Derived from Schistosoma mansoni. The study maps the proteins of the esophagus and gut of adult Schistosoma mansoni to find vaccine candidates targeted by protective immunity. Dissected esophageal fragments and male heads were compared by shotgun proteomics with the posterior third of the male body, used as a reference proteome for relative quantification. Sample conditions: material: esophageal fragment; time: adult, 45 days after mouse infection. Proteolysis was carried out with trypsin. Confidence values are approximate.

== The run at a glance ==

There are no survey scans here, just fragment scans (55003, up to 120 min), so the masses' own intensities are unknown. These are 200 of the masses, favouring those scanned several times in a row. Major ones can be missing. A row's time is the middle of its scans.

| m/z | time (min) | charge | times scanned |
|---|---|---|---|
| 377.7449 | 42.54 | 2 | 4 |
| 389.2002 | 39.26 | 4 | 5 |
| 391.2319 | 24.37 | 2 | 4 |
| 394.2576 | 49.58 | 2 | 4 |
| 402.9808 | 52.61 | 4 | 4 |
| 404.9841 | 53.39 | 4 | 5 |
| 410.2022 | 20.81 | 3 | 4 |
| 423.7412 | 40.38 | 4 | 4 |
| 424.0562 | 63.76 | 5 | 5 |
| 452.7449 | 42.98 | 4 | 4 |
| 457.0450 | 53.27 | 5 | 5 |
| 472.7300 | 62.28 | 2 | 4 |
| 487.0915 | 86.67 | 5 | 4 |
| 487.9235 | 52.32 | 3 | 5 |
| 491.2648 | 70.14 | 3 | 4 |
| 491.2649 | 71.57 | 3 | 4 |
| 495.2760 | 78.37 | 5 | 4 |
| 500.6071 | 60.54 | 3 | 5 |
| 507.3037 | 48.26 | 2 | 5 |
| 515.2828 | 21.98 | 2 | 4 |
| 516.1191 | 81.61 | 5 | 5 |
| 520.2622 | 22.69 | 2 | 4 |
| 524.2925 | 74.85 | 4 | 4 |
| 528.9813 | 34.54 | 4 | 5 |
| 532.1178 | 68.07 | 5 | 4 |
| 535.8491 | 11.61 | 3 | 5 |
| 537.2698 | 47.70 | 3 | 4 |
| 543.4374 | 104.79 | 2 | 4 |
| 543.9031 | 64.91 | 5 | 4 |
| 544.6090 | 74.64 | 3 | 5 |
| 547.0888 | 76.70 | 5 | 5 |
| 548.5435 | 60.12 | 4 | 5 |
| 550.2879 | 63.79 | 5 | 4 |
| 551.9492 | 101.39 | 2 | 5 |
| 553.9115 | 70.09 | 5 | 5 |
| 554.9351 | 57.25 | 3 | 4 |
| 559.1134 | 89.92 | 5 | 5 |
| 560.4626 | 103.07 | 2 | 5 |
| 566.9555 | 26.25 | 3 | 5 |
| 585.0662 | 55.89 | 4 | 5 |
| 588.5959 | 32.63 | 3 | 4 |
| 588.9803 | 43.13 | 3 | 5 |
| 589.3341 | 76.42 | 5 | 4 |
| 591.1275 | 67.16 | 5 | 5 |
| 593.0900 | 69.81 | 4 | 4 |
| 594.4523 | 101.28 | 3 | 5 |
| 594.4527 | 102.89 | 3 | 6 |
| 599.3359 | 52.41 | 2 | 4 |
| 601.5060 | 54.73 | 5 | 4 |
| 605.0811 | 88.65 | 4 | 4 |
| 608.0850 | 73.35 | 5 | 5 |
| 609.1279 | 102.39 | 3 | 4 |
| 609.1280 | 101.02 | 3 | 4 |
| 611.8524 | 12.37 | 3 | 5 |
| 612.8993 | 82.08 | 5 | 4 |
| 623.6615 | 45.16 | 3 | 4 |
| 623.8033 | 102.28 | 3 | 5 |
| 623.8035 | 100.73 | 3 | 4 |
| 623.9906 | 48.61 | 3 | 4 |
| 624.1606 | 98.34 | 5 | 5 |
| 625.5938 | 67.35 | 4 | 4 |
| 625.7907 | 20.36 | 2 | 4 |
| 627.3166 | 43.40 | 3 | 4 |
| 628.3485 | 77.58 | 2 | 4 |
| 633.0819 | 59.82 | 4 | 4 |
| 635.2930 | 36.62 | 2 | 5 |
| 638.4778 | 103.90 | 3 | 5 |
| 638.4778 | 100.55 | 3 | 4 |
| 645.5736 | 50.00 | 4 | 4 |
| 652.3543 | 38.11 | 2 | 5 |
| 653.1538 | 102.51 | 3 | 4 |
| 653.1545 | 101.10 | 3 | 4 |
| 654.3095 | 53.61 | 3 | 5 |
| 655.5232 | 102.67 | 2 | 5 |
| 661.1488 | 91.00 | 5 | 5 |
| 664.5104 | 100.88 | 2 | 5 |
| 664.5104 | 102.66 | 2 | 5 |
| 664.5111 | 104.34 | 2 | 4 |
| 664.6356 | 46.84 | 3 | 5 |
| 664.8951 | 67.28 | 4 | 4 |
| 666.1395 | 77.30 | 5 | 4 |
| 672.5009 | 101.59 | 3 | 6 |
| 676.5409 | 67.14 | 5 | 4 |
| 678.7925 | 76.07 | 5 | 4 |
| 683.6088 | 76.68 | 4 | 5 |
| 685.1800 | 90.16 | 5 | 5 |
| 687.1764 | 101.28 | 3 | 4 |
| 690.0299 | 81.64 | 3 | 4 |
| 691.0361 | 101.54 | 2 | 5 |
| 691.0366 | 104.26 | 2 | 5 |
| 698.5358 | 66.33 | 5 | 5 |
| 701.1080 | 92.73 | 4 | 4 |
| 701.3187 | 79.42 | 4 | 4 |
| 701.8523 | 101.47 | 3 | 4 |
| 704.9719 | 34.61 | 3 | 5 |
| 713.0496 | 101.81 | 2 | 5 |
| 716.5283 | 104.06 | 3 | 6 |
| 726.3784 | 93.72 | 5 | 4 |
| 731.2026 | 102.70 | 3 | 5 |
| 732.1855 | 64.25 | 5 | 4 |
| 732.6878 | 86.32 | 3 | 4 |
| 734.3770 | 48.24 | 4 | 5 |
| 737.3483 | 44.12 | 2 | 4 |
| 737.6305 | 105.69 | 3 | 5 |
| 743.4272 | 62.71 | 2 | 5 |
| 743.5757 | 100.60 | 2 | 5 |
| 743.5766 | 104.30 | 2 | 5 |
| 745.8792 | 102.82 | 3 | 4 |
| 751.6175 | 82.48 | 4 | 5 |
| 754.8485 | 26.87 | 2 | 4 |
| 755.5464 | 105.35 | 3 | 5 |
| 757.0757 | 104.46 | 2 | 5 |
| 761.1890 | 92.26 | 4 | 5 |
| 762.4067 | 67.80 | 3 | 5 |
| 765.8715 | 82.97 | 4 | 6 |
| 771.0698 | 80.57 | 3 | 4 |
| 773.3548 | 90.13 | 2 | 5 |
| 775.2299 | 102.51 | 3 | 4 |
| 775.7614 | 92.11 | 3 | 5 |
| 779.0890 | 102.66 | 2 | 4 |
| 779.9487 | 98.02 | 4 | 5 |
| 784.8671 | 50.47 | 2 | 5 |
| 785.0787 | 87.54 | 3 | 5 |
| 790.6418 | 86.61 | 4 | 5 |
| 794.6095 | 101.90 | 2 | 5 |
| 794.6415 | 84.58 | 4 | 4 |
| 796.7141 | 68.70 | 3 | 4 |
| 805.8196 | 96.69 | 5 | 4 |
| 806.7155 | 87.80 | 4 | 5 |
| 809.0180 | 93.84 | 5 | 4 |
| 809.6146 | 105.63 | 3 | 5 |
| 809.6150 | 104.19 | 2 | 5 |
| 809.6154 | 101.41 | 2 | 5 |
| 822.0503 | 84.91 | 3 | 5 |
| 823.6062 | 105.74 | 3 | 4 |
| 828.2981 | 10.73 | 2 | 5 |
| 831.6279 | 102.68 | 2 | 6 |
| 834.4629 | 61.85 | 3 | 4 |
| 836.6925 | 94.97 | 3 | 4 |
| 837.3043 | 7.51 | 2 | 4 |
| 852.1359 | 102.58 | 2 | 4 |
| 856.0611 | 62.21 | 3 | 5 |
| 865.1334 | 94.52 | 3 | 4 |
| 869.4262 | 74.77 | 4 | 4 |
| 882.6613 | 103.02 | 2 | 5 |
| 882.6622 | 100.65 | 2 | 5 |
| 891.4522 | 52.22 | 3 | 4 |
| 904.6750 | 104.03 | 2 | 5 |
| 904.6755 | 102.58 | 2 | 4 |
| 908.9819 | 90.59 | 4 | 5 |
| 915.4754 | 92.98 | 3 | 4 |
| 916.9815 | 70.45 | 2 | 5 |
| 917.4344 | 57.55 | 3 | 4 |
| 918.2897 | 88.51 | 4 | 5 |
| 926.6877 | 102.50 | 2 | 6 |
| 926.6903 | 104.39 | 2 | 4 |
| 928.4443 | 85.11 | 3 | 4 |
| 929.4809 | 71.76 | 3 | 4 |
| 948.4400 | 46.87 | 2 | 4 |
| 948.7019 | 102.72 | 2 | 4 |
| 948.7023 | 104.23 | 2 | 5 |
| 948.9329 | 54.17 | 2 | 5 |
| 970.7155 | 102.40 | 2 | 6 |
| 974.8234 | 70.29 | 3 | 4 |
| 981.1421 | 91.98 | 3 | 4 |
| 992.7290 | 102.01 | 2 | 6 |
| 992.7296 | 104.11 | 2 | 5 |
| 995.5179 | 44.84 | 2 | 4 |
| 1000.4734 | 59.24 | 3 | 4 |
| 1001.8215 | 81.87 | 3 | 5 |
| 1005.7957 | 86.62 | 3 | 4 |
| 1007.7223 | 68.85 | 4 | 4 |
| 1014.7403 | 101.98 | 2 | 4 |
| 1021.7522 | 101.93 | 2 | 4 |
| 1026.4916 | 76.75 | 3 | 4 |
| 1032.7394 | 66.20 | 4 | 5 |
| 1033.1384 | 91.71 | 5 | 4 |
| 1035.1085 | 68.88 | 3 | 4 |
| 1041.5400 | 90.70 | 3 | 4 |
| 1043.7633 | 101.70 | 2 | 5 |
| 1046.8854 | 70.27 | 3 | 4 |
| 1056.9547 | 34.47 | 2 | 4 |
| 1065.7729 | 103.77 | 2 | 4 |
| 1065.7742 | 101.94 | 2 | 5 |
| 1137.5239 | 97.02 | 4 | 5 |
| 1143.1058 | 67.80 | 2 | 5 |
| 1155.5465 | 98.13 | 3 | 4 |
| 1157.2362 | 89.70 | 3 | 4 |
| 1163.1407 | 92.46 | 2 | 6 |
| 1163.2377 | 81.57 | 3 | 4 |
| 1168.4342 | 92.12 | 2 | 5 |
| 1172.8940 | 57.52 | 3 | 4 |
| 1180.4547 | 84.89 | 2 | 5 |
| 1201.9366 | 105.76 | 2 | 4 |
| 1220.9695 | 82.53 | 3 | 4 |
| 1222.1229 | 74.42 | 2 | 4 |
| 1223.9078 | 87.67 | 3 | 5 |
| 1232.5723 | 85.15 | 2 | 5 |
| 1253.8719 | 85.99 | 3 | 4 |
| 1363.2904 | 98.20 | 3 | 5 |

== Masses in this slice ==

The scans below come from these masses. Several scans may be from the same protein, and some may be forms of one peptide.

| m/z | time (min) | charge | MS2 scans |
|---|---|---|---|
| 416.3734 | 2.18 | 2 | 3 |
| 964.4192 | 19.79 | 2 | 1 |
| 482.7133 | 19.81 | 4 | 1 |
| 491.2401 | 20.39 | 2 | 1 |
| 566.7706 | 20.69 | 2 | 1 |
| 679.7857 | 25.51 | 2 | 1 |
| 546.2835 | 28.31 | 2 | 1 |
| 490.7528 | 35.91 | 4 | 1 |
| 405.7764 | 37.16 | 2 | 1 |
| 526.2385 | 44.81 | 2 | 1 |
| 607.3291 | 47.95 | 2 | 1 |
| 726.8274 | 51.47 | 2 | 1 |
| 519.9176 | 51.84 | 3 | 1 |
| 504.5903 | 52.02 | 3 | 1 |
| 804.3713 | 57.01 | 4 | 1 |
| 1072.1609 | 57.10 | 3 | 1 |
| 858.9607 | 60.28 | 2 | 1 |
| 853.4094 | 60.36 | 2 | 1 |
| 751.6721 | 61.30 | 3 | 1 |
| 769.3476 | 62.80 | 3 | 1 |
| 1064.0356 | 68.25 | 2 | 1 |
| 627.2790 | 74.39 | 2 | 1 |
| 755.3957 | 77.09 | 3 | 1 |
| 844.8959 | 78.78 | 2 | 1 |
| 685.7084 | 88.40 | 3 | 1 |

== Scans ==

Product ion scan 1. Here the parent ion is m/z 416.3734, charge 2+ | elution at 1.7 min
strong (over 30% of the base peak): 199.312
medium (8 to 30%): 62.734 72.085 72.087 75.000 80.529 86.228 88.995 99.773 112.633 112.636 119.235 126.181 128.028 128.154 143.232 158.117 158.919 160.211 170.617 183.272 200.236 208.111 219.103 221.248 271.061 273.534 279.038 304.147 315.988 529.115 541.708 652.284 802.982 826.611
Peak assignments: nothing assigned
Possible peptides: no confident match

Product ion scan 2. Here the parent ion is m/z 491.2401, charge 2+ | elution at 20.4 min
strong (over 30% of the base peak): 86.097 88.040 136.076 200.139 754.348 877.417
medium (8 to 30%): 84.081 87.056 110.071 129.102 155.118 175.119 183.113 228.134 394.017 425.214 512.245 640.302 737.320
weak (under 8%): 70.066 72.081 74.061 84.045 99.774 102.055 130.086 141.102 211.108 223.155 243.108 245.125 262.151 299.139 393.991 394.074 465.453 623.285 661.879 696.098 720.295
Peak assignments:
175.12: y1
262.15: y2
425.21: y3
512.25: y4
640.30: y5
754.35: y6
228.13: b2
245.13: y2-NH3
737.32: y6-NH3
211.11: b2-NH3
87.06: a1
200.14: a2
243.11: int. NQ
84.05: imm. Q-NH3
86.10: imm. L/I
136.08: imm. Y
Possible peptides:
* NLNQSYSR (0.99)
Source protein: Uncharacterized protein (A0A5K4F0T8)

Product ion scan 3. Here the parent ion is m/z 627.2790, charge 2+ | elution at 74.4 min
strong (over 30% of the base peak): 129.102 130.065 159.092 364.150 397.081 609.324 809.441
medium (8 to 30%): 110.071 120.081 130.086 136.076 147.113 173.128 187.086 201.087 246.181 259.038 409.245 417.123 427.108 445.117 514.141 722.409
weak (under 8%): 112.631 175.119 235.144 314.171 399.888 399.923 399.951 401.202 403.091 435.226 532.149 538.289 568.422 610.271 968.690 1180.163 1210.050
Peak assignments:
147.11: y1
246.18: y2
409.25: y3
538.29: y4
609.32: y5
722.41: y6
809.44: y7
259.04: b2
445.12: b3
532.15: b4
129.10: y1-H2O
130.09: y1-NH3
427.11: b3-H2O
514.14: b4-H2O
417.12: a3
201.09: int. AE
314.17: int. IAE
364.15: int. AEY
401.20: int. SIAE
136.08: imm. Y
159.09: imm. W
Possible peptides:
* C[Pyro-carbamidomethyl]DWSIAEYVK (0.75)
Source protein: Proteasome subunit beta (G4LYE6), if the peptide is right

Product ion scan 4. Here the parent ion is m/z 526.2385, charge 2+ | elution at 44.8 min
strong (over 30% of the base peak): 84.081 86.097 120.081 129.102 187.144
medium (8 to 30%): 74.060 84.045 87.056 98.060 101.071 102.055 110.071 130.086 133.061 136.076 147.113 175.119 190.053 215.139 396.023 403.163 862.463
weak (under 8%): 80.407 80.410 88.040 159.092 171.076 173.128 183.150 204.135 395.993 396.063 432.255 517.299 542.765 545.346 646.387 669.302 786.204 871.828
Peak assignments: nothing assigned
Possible peptides: unassigned

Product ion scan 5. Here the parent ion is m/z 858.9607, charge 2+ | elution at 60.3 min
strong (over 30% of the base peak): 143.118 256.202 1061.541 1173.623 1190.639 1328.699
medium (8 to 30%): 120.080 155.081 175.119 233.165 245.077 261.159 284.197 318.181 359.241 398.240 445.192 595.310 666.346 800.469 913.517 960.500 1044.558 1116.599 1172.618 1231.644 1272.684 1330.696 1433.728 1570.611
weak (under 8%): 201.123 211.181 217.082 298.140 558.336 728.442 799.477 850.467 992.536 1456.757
Peak assignments:
175.12: y1
359.24: y3
800.47: y7
960.50: y8
1061.54: y9
1231.64: y11
1328.70: y12
1456.76: y14
261.16: b2
318.18: b3
233.17: a2
284.20: int. VLA
120.08: imm. F
Possible peptides:
* FLGAPGLTC[Carbamidomethyl]ENVVLAR (0.99)
Source protein: Rna-binding protein 12 (Sh3/ww domain anchor protein in the nucleus) (Swan), putative (G4LZ44)
Looks chimeric with: VTDEVGAMNAAVAQALR/2 at m/z 858.44, with b2 201.12, b4 445.19, y5 558.34, y7 728.44, y8 799.48, y9 913.52, y10 1044.56, y12 1172.62

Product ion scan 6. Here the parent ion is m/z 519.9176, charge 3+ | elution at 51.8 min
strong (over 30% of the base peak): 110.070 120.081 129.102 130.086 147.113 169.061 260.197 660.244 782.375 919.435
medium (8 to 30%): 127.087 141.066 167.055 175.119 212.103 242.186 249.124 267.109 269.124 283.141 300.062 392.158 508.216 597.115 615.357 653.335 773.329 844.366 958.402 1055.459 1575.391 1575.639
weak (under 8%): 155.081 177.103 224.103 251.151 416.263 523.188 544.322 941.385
Peak assignments:
147.11: y1
260.20: y2
653.34: y5
782.38: y6
919.44: y7
129.10: y1-H2O
130.09: y1-NH3
242.19: y2-H2O
169.06: b2-H2O
508.22: b6-H2O
127.09: int. GP-CO
155.08: int. GP
212.10: int. PN
251.15: int. LH
267.11: int. HE
269.12: int. GPN
283.14: int. PNA
523.19: int. EFMD
110.07: imm. H
120.08: imm. F
Possible peptides:
* EGGPNALHEFMDIK (0.90)
Source protein: Putative succinate semialdehyde dehydrogenase (A0A3Q0KRE5)

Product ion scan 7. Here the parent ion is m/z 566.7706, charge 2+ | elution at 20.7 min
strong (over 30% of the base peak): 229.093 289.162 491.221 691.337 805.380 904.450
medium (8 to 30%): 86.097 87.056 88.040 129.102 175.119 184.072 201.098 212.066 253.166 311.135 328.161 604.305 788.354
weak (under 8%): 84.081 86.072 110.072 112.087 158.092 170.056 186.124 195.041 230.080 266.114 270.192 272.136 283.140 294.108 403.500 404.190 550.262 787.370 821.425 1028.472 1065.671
Peak assignments:
175.12: y1
289.16: y2
404.19: y3
491.22: y4
604.31: y5
691.34: y6
805.38: y7
904.45: y8
229.09: b2
328.16: b3
158.09: y1-NH3
272.14: y2-NH3
787.37: y7-H2O
788.35: y7-NH3
212.07: b2-NH3
311.14: b3-NH3
87.06: a1
201.10: a2
86.10: imm. L/I
88.04: imm. D
112.09: imm. R-NH3
Possible peptides:
* NNVNSLSDNR (0.99)
Source protein: Uncharacterized protein (A0A5K4F0T8)

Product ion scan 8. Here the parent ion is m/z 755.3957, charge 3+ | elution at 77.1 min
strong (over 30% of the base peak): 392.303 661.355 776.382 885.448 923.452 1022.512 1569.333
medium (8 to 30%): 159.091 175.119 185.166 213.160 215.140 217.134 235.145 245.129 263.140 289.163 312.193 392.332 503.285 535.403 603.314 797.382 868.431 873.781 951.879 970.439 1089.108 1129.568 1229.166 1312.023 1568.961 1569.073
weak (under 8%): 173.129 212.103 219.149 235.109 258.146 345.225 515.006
Peak assignments:
503.29: y4
661.36: y6
776.38: y7
923.45: y8
1022.51: y9
213.16: b2
885.45: b9
1129.57: b11
258.15: y2-H2O
797.38: b8-NH3
868.43: b9-NH3
185.17: a2
217.13: int. PF-CO
245.13: int. PF
Possible peptides:
* VLLEMGGNAPFIVFDSANIEK (0.90)
Source protein: Putative succinate semialdehyde dehydrogenase (A0A3Q0KRE5)

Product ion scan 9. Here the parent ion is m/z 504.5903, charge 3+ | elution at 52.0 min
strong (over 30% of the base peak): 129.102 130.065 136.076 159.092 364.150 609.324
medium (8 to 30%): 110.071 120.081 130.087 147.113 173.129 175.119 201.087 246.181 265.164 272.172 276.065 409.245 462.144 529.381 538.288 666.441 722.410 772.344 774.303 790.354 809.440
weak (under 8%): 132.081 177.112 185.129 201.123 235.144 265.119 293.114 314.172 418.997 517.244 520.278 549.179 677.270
Peak assignments:
147.11: y1
246.18: y2
409.25: y3
538.29: y4
609.32: y5
722.41: y6
809.44: y7
517.24: b4
790.35: b6
129.10: y1-H2O
130.09: y1-NH3
520.28: y4-H2O
772.34: b6-H2O
173.13: int. SI-CO
185.13: int. IA
201.09: int. AE
201.12: int. SI
265.12: int. EY-CO
276.07: int. C[Carbamidomethyl]D
293.11: int. EY
314.17: int. IAE
364.15: int. AEY
462.14: int. C[Carbamidomethyl]DW
549.18: int. C[Carbamidomethyl]DWS
136.08: imm. Y
159.09: imm. W
Possible peptides:
* LKC[Carbamidomethyl]DWSIAEYVK (0.99)
Source protein: Proteasome subunit beta (G4LYE6)

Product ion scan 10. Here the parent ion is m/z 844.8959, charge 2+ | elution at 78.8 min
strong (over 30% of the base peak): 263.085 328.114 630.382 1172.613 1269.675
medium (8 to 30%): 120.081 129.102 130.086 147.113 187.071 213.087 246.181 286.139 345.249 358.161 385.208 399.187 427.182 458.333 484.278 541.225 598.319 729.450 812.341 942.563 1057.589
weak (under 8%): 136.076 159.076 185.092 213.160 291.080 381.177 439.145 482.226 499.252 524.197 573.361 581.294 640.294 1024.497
Peak assignments:
147.11: y1
246.18: y2
345.25: y3
458.33: y4
573.36: y5
630.38: y6
729.45: y7
942.56: y9
1057.59: y10
1172.61: y11
1269.68: y12
291.08: b2
129.10: y1-H2O
130.09: y1-NH3
263.09: a2
185.09: int. PD-CO
213.09: int. PD
213.16: int. LV
286.14: int. GDL
328.11: int. PDD
385.21: int. VGDL
427.18: int. PDDV
541.23: int. PDDVN
640.29: int. PDDVNV
120.08: imm. F
Possible peptides:
* C[Pyro-carbamidomethyl]FEPDDVNVGDLVVK (0.75)
Source protein: Uncharacterized protein (A0A5K4F0T8), if the peptide is right

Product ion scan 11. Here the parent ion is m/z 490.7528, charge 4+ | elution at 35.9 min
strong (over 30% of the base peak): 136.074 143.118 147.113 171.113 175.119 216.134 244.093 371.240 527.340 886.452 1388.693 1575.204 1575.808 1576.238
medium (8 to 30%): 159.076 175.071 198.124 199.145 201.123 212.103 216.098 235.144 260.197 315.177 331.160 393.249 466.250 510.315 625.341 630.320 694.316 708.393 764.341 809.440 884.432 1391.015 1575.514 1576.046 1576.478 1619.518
Peak assignments:
175.12: y1
371.24: y3
527.34: y4
1388.69: y11
171.11: b2
510.32: y4-NH3
625.34: y5-NH3
886.45: y7-NH3
884.43: b16-H2O^2
143.12: a2
198.12: int. SK-H2O
216.13: int. SK
244.09: int. GAD
331.16: int. DSK
Possible peptides:
* LGADSKDEQLNFDRPVR (0.90)
Source protein: Rna-binding protein 12 (Sh3/ww domain anchor protein in the nucleus) (Swan), putative (G4LZ44)

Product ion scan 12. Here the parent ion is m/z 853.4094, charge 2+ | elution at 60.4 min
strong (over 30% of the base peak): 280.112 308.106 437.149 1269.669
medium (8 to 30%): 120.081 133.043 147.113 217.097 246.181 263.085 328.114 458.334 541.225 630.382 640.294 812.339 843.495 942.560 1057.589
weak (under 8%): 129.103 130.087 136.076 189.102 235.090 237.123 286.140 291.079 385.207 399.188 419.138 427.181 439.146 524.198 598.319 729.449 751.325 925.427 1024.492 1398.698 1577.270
Peak assignments:
147.11: y1
246.18: y2
458.33: y4
630.38: y6
729.45: y7
843.50: y8
942.56: y9
1057.59: y10
1269.67: y12
308.11: b2
437.15: b3
129.10: y1-H2O
130.09: y1-NH3
419.14: b3-H2O
133.04: a1
280.11: a2
286.14: int. GDL
328.11: int. PDD
385.21: int. VGDL
427.18: int. PDDV
541.23: int. PDDVN
640.29: int. PDDVNV
120.08: imm. F
Possible peptides:
* C[Carbamidomethyl]FEPDDVNVGDLVVK (0.99)
Source protein: Uncharacterized protein (A0A5K4F0T8)

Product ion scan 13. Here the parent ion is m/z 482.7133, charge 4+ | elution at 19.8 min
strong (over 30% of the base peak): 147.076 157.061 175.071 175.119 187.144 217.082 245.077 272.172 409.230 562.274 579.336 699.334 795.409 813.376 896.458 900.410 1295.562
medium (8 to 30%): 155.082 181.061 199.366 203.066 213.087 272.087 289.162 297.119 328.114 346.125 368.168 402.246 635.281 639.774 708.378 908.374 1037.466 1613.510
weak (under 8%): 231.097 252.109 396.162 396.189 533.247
Peak assignments:
175.12: y1
289.16: y2
402.25: y3
562.27: y4
699.33: y5
813.38: y6
900.41: y7
1037.47: y8
1295.56: y11
175.07: b2
639.77: y11-NH3^2
157.06: b2-H2O
272.09: b3-H2O
147.08: a2
203.07: int. SD
213.09: int. ET-H2O
217.08: int. DE-CO
231.10: int. ET
245.08: int. DE
252.11: int. NH
328.11: int. DET-H2O
346.13: int. DET
396.16: int. GSNH
Possible peptides:
* SSDETIGSNHSNHC[Carbamidomethyl]LNR (0.99)
Source protein: Uncharacterized protein (A0A5K4F0T8)
Looks chimeric with: QADVHTSEGLHPR/3 at m/z 482.91, with y2 272.17, y3 409.23, y5 579.34, y6 708.38, y7 795.41, y8 896.46

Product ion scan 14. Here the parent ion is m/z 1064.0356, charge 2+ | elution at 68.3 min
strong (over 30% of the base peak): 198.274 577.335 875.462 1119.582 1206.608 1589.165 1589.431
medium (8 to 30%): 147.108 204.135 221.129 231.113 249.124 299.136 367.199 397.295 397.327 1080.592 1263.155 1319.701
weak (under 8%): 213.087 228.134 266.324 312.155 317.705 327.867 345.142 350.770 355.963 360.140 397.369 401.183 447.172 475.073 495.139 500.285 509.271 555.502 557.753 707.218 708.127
Peak assignments:
204.14: y2
367.20: y3
577.34: y5
875.46: y8
1119.58: y10
1206.61: y11
1319.70: y12
249.12: b2
231.11: b2-H2O
221.13: a2
299.14: int. PNS
360.14: int. TEE
447.17: int. STEE
509.27: int. PNSPL
Possible peptides:
* FTISTEELSPFPNSPLYGK (0.90)
Source protein: Putative mitochondrial 39S ribosomal protein L27 (L27mt) (MRP-L27) (G4VRH7)

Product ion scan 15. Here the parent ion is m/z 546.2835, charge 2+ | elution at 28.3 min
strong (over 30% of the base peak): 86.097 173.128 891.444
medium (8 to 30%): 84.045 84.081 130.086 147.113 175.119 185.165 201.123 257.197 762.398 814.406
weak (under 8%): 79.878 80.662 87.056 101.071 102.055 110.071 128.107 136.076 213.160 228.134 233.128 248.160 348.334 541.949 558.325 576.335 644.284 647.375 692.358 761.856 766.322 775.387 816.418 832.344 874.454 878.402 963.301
Peak assignments:
147.11: y1
248.16: y2
576.34: y5
647.38: y6
762.40: y7
891.44: y8
201.12: b2
130.09: y1-NH3
558.33: y5-H2O
173.13: a2
228.13: int. QV
84.05: imm. E-H2O
84.08: imm. K-NH3
86.10: imm. L/I
101.07: imm. Q
102.06: imm. E
Possible peptides:
* SIEDATQVTK (0.99)
Source protein: Uncharacterized protein (A0A5K4F0T8)

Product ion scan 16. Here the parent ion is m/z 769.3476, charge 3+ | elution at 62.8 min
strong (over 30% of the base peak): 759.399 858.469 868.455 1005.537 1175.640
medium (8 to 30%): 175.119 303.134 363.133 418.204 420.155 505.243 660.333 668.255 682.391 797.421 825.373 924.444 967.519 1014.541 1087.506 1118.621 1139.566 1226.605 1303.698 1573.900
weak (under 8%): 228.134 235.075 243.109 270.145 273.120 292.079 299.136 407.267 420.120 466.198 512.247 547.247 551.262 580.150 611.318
Peak assignments:
407.27: y3
682.39: y5
797.42: y6
868.46: y7
967.52: y8
1139.57: y10
1226.61: y11
512.25: b5-H2O
611.32: b6-H2O
Possible peptides:
* VNQSTVMC[Carbamidomethyl]C[Carbamidomethyl]SGDVADFQFLK (0.90)
Source protein: Proteasome subunit beta (G4LYE6)
Looks chimeric with: M[Oxidation]SQGIFVVLEGADR/2 at m/z 769.39, with y1 175.12, b2 235.08, b3 363.13, y4 418.20, b4 420.16, y5 547.25, y6 660.33, y7 759.40, y8 858.47, y9 1005.54, y10 1118.62, y11 1175.64, y12 1303.70

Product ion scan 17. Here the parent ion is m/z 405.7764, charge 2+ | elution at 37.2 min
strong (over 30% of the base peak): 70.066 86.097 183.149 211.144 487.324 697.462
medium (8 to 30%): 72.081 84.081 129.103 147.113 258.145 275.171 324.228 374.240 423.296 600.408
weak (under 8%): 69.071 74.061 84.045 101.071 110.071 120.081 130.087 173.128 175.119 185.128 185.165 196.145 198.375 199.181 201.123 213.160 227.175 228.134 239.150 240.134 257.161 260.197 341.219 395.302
Peak assignments:
147.11: y1
275.17: y2
374.24: y3
487.32: y4
600.41: y5
697.46: y6
211.14: b2
324.23: b3
129.10: y1-H2O
130.09: y1-NH3
257.16: y2-H2O
258.15: y2-NH3
183.15: a2
185.17: int. IV-CO
199.18: int. II-CO
213.16: int. IV
227.18: int. II
228.13: int. VQ
341.22: int. IVQ
423.30: int. PIIV
70.07: imm. P
72.08: imm. V
84.05: imm. Q-NH3
84.08: imm. K-NH3
86.10: imm. L/I
101.07: imm. Q
Possible peptides:
* IPIIVQK (0.99)
Source protein: Uncharacterized protein (A0A5K4F0T8)

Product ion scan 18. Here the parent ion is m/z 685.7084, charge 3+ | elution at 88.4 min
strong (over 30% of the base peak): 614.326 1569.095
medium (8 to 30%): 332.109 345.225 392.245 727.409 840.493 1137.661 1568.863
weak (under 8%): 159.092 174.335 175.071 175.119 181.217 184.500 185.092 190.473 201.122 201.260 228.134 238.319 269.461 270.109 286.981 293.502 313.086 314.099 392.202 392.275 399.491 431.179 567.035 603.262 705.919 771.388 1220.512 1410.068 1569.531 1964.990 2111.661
Peak assignments:
175.12: y1
345.23: y3
614.33: y6
727.41: y7
840.49: y8
1137.66: y11
332.11: b3
431.18: b4
771.39: b7
314.10: b3-H2O
175.07: a2
185.09: int. PS
201.12: int. SI
228.13: int. LN
270.11: int. PGD
Possible peptides:
* DSEVLNLFPSILIPGDAVR (0.99)
Source protein: Rna-binding protein 12 (Sh3/ww domain anchor protein in the nucleus) (Swan), putative (G4LZ44)

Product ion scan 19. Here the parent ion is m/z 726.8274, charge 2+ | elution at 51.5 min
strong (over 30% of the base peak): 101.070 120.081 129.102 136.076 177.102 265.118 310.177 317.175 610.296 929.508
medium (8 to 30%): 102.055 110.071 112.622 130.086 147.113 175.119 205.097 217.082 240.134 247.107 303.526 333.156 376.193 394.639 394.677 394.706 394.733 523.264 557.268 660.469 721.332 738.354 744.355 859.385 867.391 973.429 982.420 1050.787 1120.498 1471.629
Peak assignments:
147.11: y1
310.18: y2
744.36: y6
859.39: y7
973.43: y8
1120.50: y9
205.10: b2
333.16: b3
129.10: y1-H2O
130.09: y1-NH3
177.10: a2
101.07: imm. Q
120.08: imm. F
136.08: imm. Y
Possible peptides:
* GFQFNDGDYVYK (0.99)
Source protein: Putative mitochondrial 39S ribosomal protein L27 (L27mt) (MRP-L27) (G4VRH7)

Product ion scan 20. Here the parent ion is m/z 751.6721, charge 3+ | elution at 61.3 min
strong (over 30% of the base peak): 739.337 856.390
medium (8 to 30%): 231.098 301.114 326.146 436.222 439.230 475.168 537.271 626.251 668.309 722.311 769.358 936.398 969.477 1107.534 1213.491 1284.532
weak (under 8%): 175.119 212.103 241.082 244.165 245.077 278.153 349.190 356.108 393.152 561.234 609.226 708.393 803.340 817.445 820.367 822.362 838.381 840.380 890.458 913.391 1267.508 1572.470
Peak assignments:
278.15: y2
349.19: y3
436.22: y4
537.27: y5
668.31: y6
769.36: y7
856.39: y8
969.48: y9
301.11: b4
626.25: b7
739.34: b8
840.38: b9
1213.49: b12
1284.53: b13
326.15: y6-NH3^2
838.38: y8-H2O
609.23: b7-NH3
722.31: b8-NH3
1267.51: b13-NH3
212.10: int. PN
231.10: int. TE
245.08: int. ED
439.23: int. PNNI
475.17: int. TEED
Possible peptides:
* AGGDPNNITEEDAISTMTSAMK (0.99)
Source protein: Proteasome subunit beta (G4LYE6)

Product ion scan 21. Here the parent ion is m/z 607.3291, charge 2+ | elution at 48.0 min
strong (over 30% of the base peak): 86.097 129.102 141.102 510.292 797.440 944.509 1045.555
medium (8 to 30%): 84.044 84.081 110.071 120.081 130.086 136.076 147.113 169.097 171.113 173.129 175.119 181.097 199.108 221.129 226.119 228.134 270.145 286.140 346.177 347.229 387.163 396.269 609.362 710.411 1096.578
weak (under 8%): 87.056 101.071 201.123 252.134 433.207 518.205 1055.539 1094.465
Peak assignments:
147.11: y1
347.23: y3
510.29: y4
609.36: y5
710.41: y6
797.44: y7
944.51: y8
1045.56: y9
169.10: b2
270.15: b3
129.10: y1-H2O
130.09: y1-NH3
252.13: b3-H2O
141.10: a2
171.11: int. PT-CO
173.13: int. TV-CO
181.10: int. PT-H2O
199.11: int. PT
201.12: int. TV
346.18: int. PTF
433.21: int. PTFS
84.08: imm. K-NH3
86.10: imm. L/I
120.08: imm. F
136.08: imm. Y
Possible peptides:
* APTFSTVYSIK (0.99)
Source protein: Uncharacterized protein (A0A5K4F0T8)

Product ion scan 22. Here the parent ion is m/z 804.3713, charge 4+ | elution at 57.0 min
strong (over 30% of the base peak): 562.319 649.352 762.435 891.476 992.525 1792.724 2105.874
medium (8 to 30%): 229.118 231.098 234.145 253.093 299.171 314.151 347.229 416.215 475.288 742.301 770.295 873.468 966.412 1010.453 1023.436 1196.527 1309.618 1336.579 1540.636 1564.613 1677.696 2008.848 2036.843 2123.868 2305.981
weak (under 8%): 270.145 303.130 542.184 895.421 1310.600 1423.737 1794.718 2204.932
Peak assignments:
234.15: y2
347.23: y3
475.29: y4
562.32: y5
649.35: y6
762.44: y7
891.48: y8
992.53: y9
229.12: b2
770.30: b7
966.41: b9
1540.64: b14
1677.70: b15
1792.72: b16
2036.84: b18
2123.87: b19
873.47: y8-H2O
2105.87: b19-H2O
2204.93: b20-H2O
2305.98: b21-H2O
742.30: a7
2008.85: a18
231.10: int. TE
253.09: int. DH
303.13: int. SSQ
416.22: int. LSSQ
Possible peptides:
* DLDSSDHPVTENTEHDPFSVTELSSQLSK (0.99)
Source protein: Uncharacterized protein (A0A5K4F0T8)

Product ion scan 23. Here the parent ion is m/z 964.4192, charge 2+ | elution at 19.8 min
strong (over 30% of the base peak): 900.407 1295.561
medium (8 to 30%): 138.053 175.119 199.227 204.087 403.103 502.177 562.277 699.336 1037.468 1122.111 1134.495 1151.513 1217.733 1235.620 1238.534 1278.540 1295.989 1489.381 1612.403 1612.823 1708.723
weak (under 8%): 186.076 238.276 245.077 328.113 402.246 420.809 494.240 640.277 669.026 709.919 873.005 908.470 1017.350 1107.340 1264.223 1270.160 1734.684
The same neutral mass as scan 13, in a different charge state and at about the same time. Shared peaks include scan 13's y1, y3, y4, y5, y7, y8 and y11.
Peak assignments:
175.12: y1
402.25: y3
562.28: y4
699.34: y5
900.41: y7
1037.47: y8
1151.51: y9
1238.53: y10
1295.56: y11
1134.50: y9-NH3
1278.54: y11-NH3
502.18: b5-H2O
245.08: int. DE
Possible peptides:
* SSDETIGSNHSNHC[Carbamidomethyl]LNR (0.99)
Source protein: Uncharacterized protein (A0A5K4F0T8)

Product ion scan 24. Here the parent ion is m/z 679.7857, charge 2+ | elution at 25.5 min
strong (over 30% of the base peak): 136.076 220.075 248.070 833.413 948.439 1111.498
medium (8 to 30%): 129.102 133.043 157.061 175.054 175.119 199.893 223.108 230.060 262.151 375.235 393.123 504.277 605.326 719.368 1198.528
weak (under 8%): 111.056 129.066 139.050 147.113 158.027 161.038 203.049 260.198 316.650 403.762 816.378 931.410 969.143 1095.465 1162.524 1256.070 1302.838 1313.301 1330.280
Peak assignments:
175.12: y1
262.15: y2
375.24: y3
504.28: y4
605.33: y5
719.37: y6
833.41: y7
948.44: y8
1111.50: y9
1198.53: y10
248.07: b2
816.38: y7-NH3
931.41: y8-NH3
230.06: b2-H2O
393.12: b3-H2O
133.04: a1
220.08: a2
136.08: imm. Y
Possible peptides:
* C[Carbamidomethyl]SYDNNTEISR (0.99)
Source protein: Uncharacterized protein (A0A5K4F0T8)

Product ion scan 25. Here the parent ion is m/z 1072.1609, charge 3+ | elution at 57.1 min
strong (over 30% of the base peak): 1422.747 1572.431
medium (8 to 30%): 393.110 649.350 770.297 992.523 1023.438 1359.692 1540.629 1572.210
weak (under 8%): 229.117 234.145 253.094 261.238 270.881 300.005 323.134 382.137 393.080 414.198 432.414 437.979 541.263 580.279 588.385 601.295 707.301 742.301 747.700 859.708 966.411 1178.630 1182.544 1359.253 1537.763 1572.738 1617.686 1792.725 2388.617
Same neutral mass as scan 22, at another charge and at about the same time. Shared peaks include scan 22's b2, b7, b9, b14, b16, y2, y6 and y9.
Peak assignments:
234.15: y2
649.35: y6
992.52: y9
1178.63: y11
1422.75: y13
1537.76: y14
229.12: b2
770.30: b7
966.41: b9
1540.63: b14
1792.73: b16
742.30: a7
253.09: int. DH
382.14: int. EHD
541.26: int. PVTEN
Possible peptides:
* DLDSSDHPVTENTEHDPFSVTELSSQLSK (0.90)
Source protein: Uncharacterized protein (A0A5K4F0T8)

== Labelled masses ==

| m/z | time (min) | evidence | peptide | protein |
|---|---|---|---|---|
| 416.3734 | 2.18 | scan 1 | unknown | - |
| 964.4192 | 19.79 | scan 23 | SSDETIGSNHSNHC[Carbamidomethyl]LNR | Uncharacterized protein (A0A5K4F0T8) |
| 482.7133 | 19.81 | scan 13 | SSDETIGSNHSNHC[Carbamidomethyl]LNR | Uncharacterized protein (A0A5K4F0T8) |
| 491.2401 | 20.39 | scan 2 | NLNQSYSR | Uncharacterized protein (A0A5K4F0T8) |
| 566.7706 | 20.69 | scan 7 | NNVNSLSDNR | Uncharacterized protein (A0A5K4F0T8) |
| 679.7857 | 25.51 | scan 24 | C[Carbamidomethyl]SYDNNTEISR | Uncharacterized protein (A0A5K4F0T8) |
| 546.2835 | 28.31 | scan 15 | SIEDATQVTK | Uncharacterized protein (A0A5K4F0T8) |
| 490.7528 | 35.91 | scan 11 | LGADSKDEQLNFDRPVR | Rna-binding protein 12 (Sh3/ww domain anchor protein in the nucleus) (Swan), putative (G4LZ44) |
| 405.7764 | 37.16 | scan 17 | IPIIVQK | Uncharacterized protein (A0A5K4F0T8) |
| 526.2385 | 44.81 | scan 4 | unknown | - |
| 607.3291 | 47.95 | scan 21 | APTFSTVYSIK | Uncharacterized protein (A0A5K4F0T8) |
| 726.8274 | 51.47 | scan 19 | GFQFNDGDYVYK | Putative mitochondrial 39S ribosomal protein L27 (L27mt) (MRP-L27) (G4VRH7) |
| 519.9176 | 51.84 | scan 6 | EGGPNALHEFMDIK | Putative succinate semialdehyde dehydrogenase (A0A3Q0KRE5) |
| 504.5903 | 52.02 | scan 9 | LKC[Carbamidomethyl]DWSIAEYVK | Proteasome subunit beta (G4LYE6) |
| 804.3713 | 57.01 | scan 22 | DLDSSDHPVTENTEHDPFSVTELSSQLSK | Uncharacterized protein (A0A5K4F0T8) |
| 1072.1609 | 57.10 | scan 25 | DLDSSDHPVTENTEHDPFSVTELSSQLSK | Uncharacterized protein (A0A5K4F0T8) |
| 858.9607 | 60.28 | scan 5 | FLGAPGLTC[Carbamidomethyl]ENVVLAR | Rna-binding protein 12 (Sh3/ww domain anchor protein in the nucleus) (Swan), putative (G4LZ44) |
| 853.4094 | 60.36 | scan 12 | C[Carbamidomethyl]FEPDDVNVGDLVVK | Uncharacterized protein (A0A5K4F0T8) |
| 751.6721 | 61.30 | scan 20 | AGGDPNNITEEDAISTMTSAMK | Proteasome subunit beta (G4LYE6) |
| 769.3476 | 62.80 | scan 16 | VNQSTVMC[Carbamidomethyl]C[Carbamidomethyl]SGDVADFQFLK | Proteasome subunit beta (G4LYE6) |
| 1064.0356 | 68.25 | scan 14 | FTISTEELSPFPNSPLYGK | Putative mitochondrial 39S ribosomal protein L27 (L27mt) (MRP-L27) (G4VRH7) |
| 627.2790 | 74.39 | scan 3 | C[Pyro-carbamidomethyl]DWSIAEYVK (uncertain) | Proteasome subunit beta (G4LYE6), if the peptide is right |
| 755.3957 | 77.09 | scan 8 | VLLEMGGNAPFIVFDSANIEK | Putative succinate semialdehyde dehydrogenase (A0A3Q0KRE5) |
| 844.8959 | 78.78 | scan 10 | C[Pyro-carbamidomethyl]FEPDDVNVGDLVVK (uncertain) | Uncharacterized protein (A0A5K4F0T8), if the peptide is right |
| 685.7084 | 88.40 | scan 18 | DSEVLNLFPSILIPGDAVR | Rna-binding protein 12 (Sh3/ww domain anchor protein in the nucleus) (Swan), putative (G4LZ44) |

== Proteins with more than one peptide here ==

- Scans 2, 7, 12, 13, 15, 17, 21, 22, 23, 24 and 25: 9 peptides of Uncharacterized protein (A0A5K4F0T8). These scans cover residues 11-25, 130-137, 230-239, 284-312, 319-335, 512-522 and 567-594 of its 669 residues. Scan 10 may belong here too.
- Scans 5, 11 and 18: 3 peptides of Rna-binding protein 12 (Sh3/ww domain anchor protein in the nucleus) (Swan), putative (G4LZ44). These scans cover residues 534-549, 659-677 and 730-746 of its 923 residues.
- Scans 6 and 8: 2 peptides of Putative succinate semialdehyde dehydrogenase (A0A3Q0KRE5). These scans cover residues 296-316 and 517-530 of its 539 residues.
- Scans 9, 16 and 20: 3 peptides of Proteasome subunit beta (G4LYE6). These scans cover residues 67-86, 181-202 and 233-244 of its 247 residues. Scan 3 may belong here too.
- Scans 14 and 19: 2 peptides of Putative mitochondrial 39S ribosomal protein L27 (L27mt) (MRP-L27) (G4VRH7). These scans cover residues 50-61 and 96-114 of its 143 residues.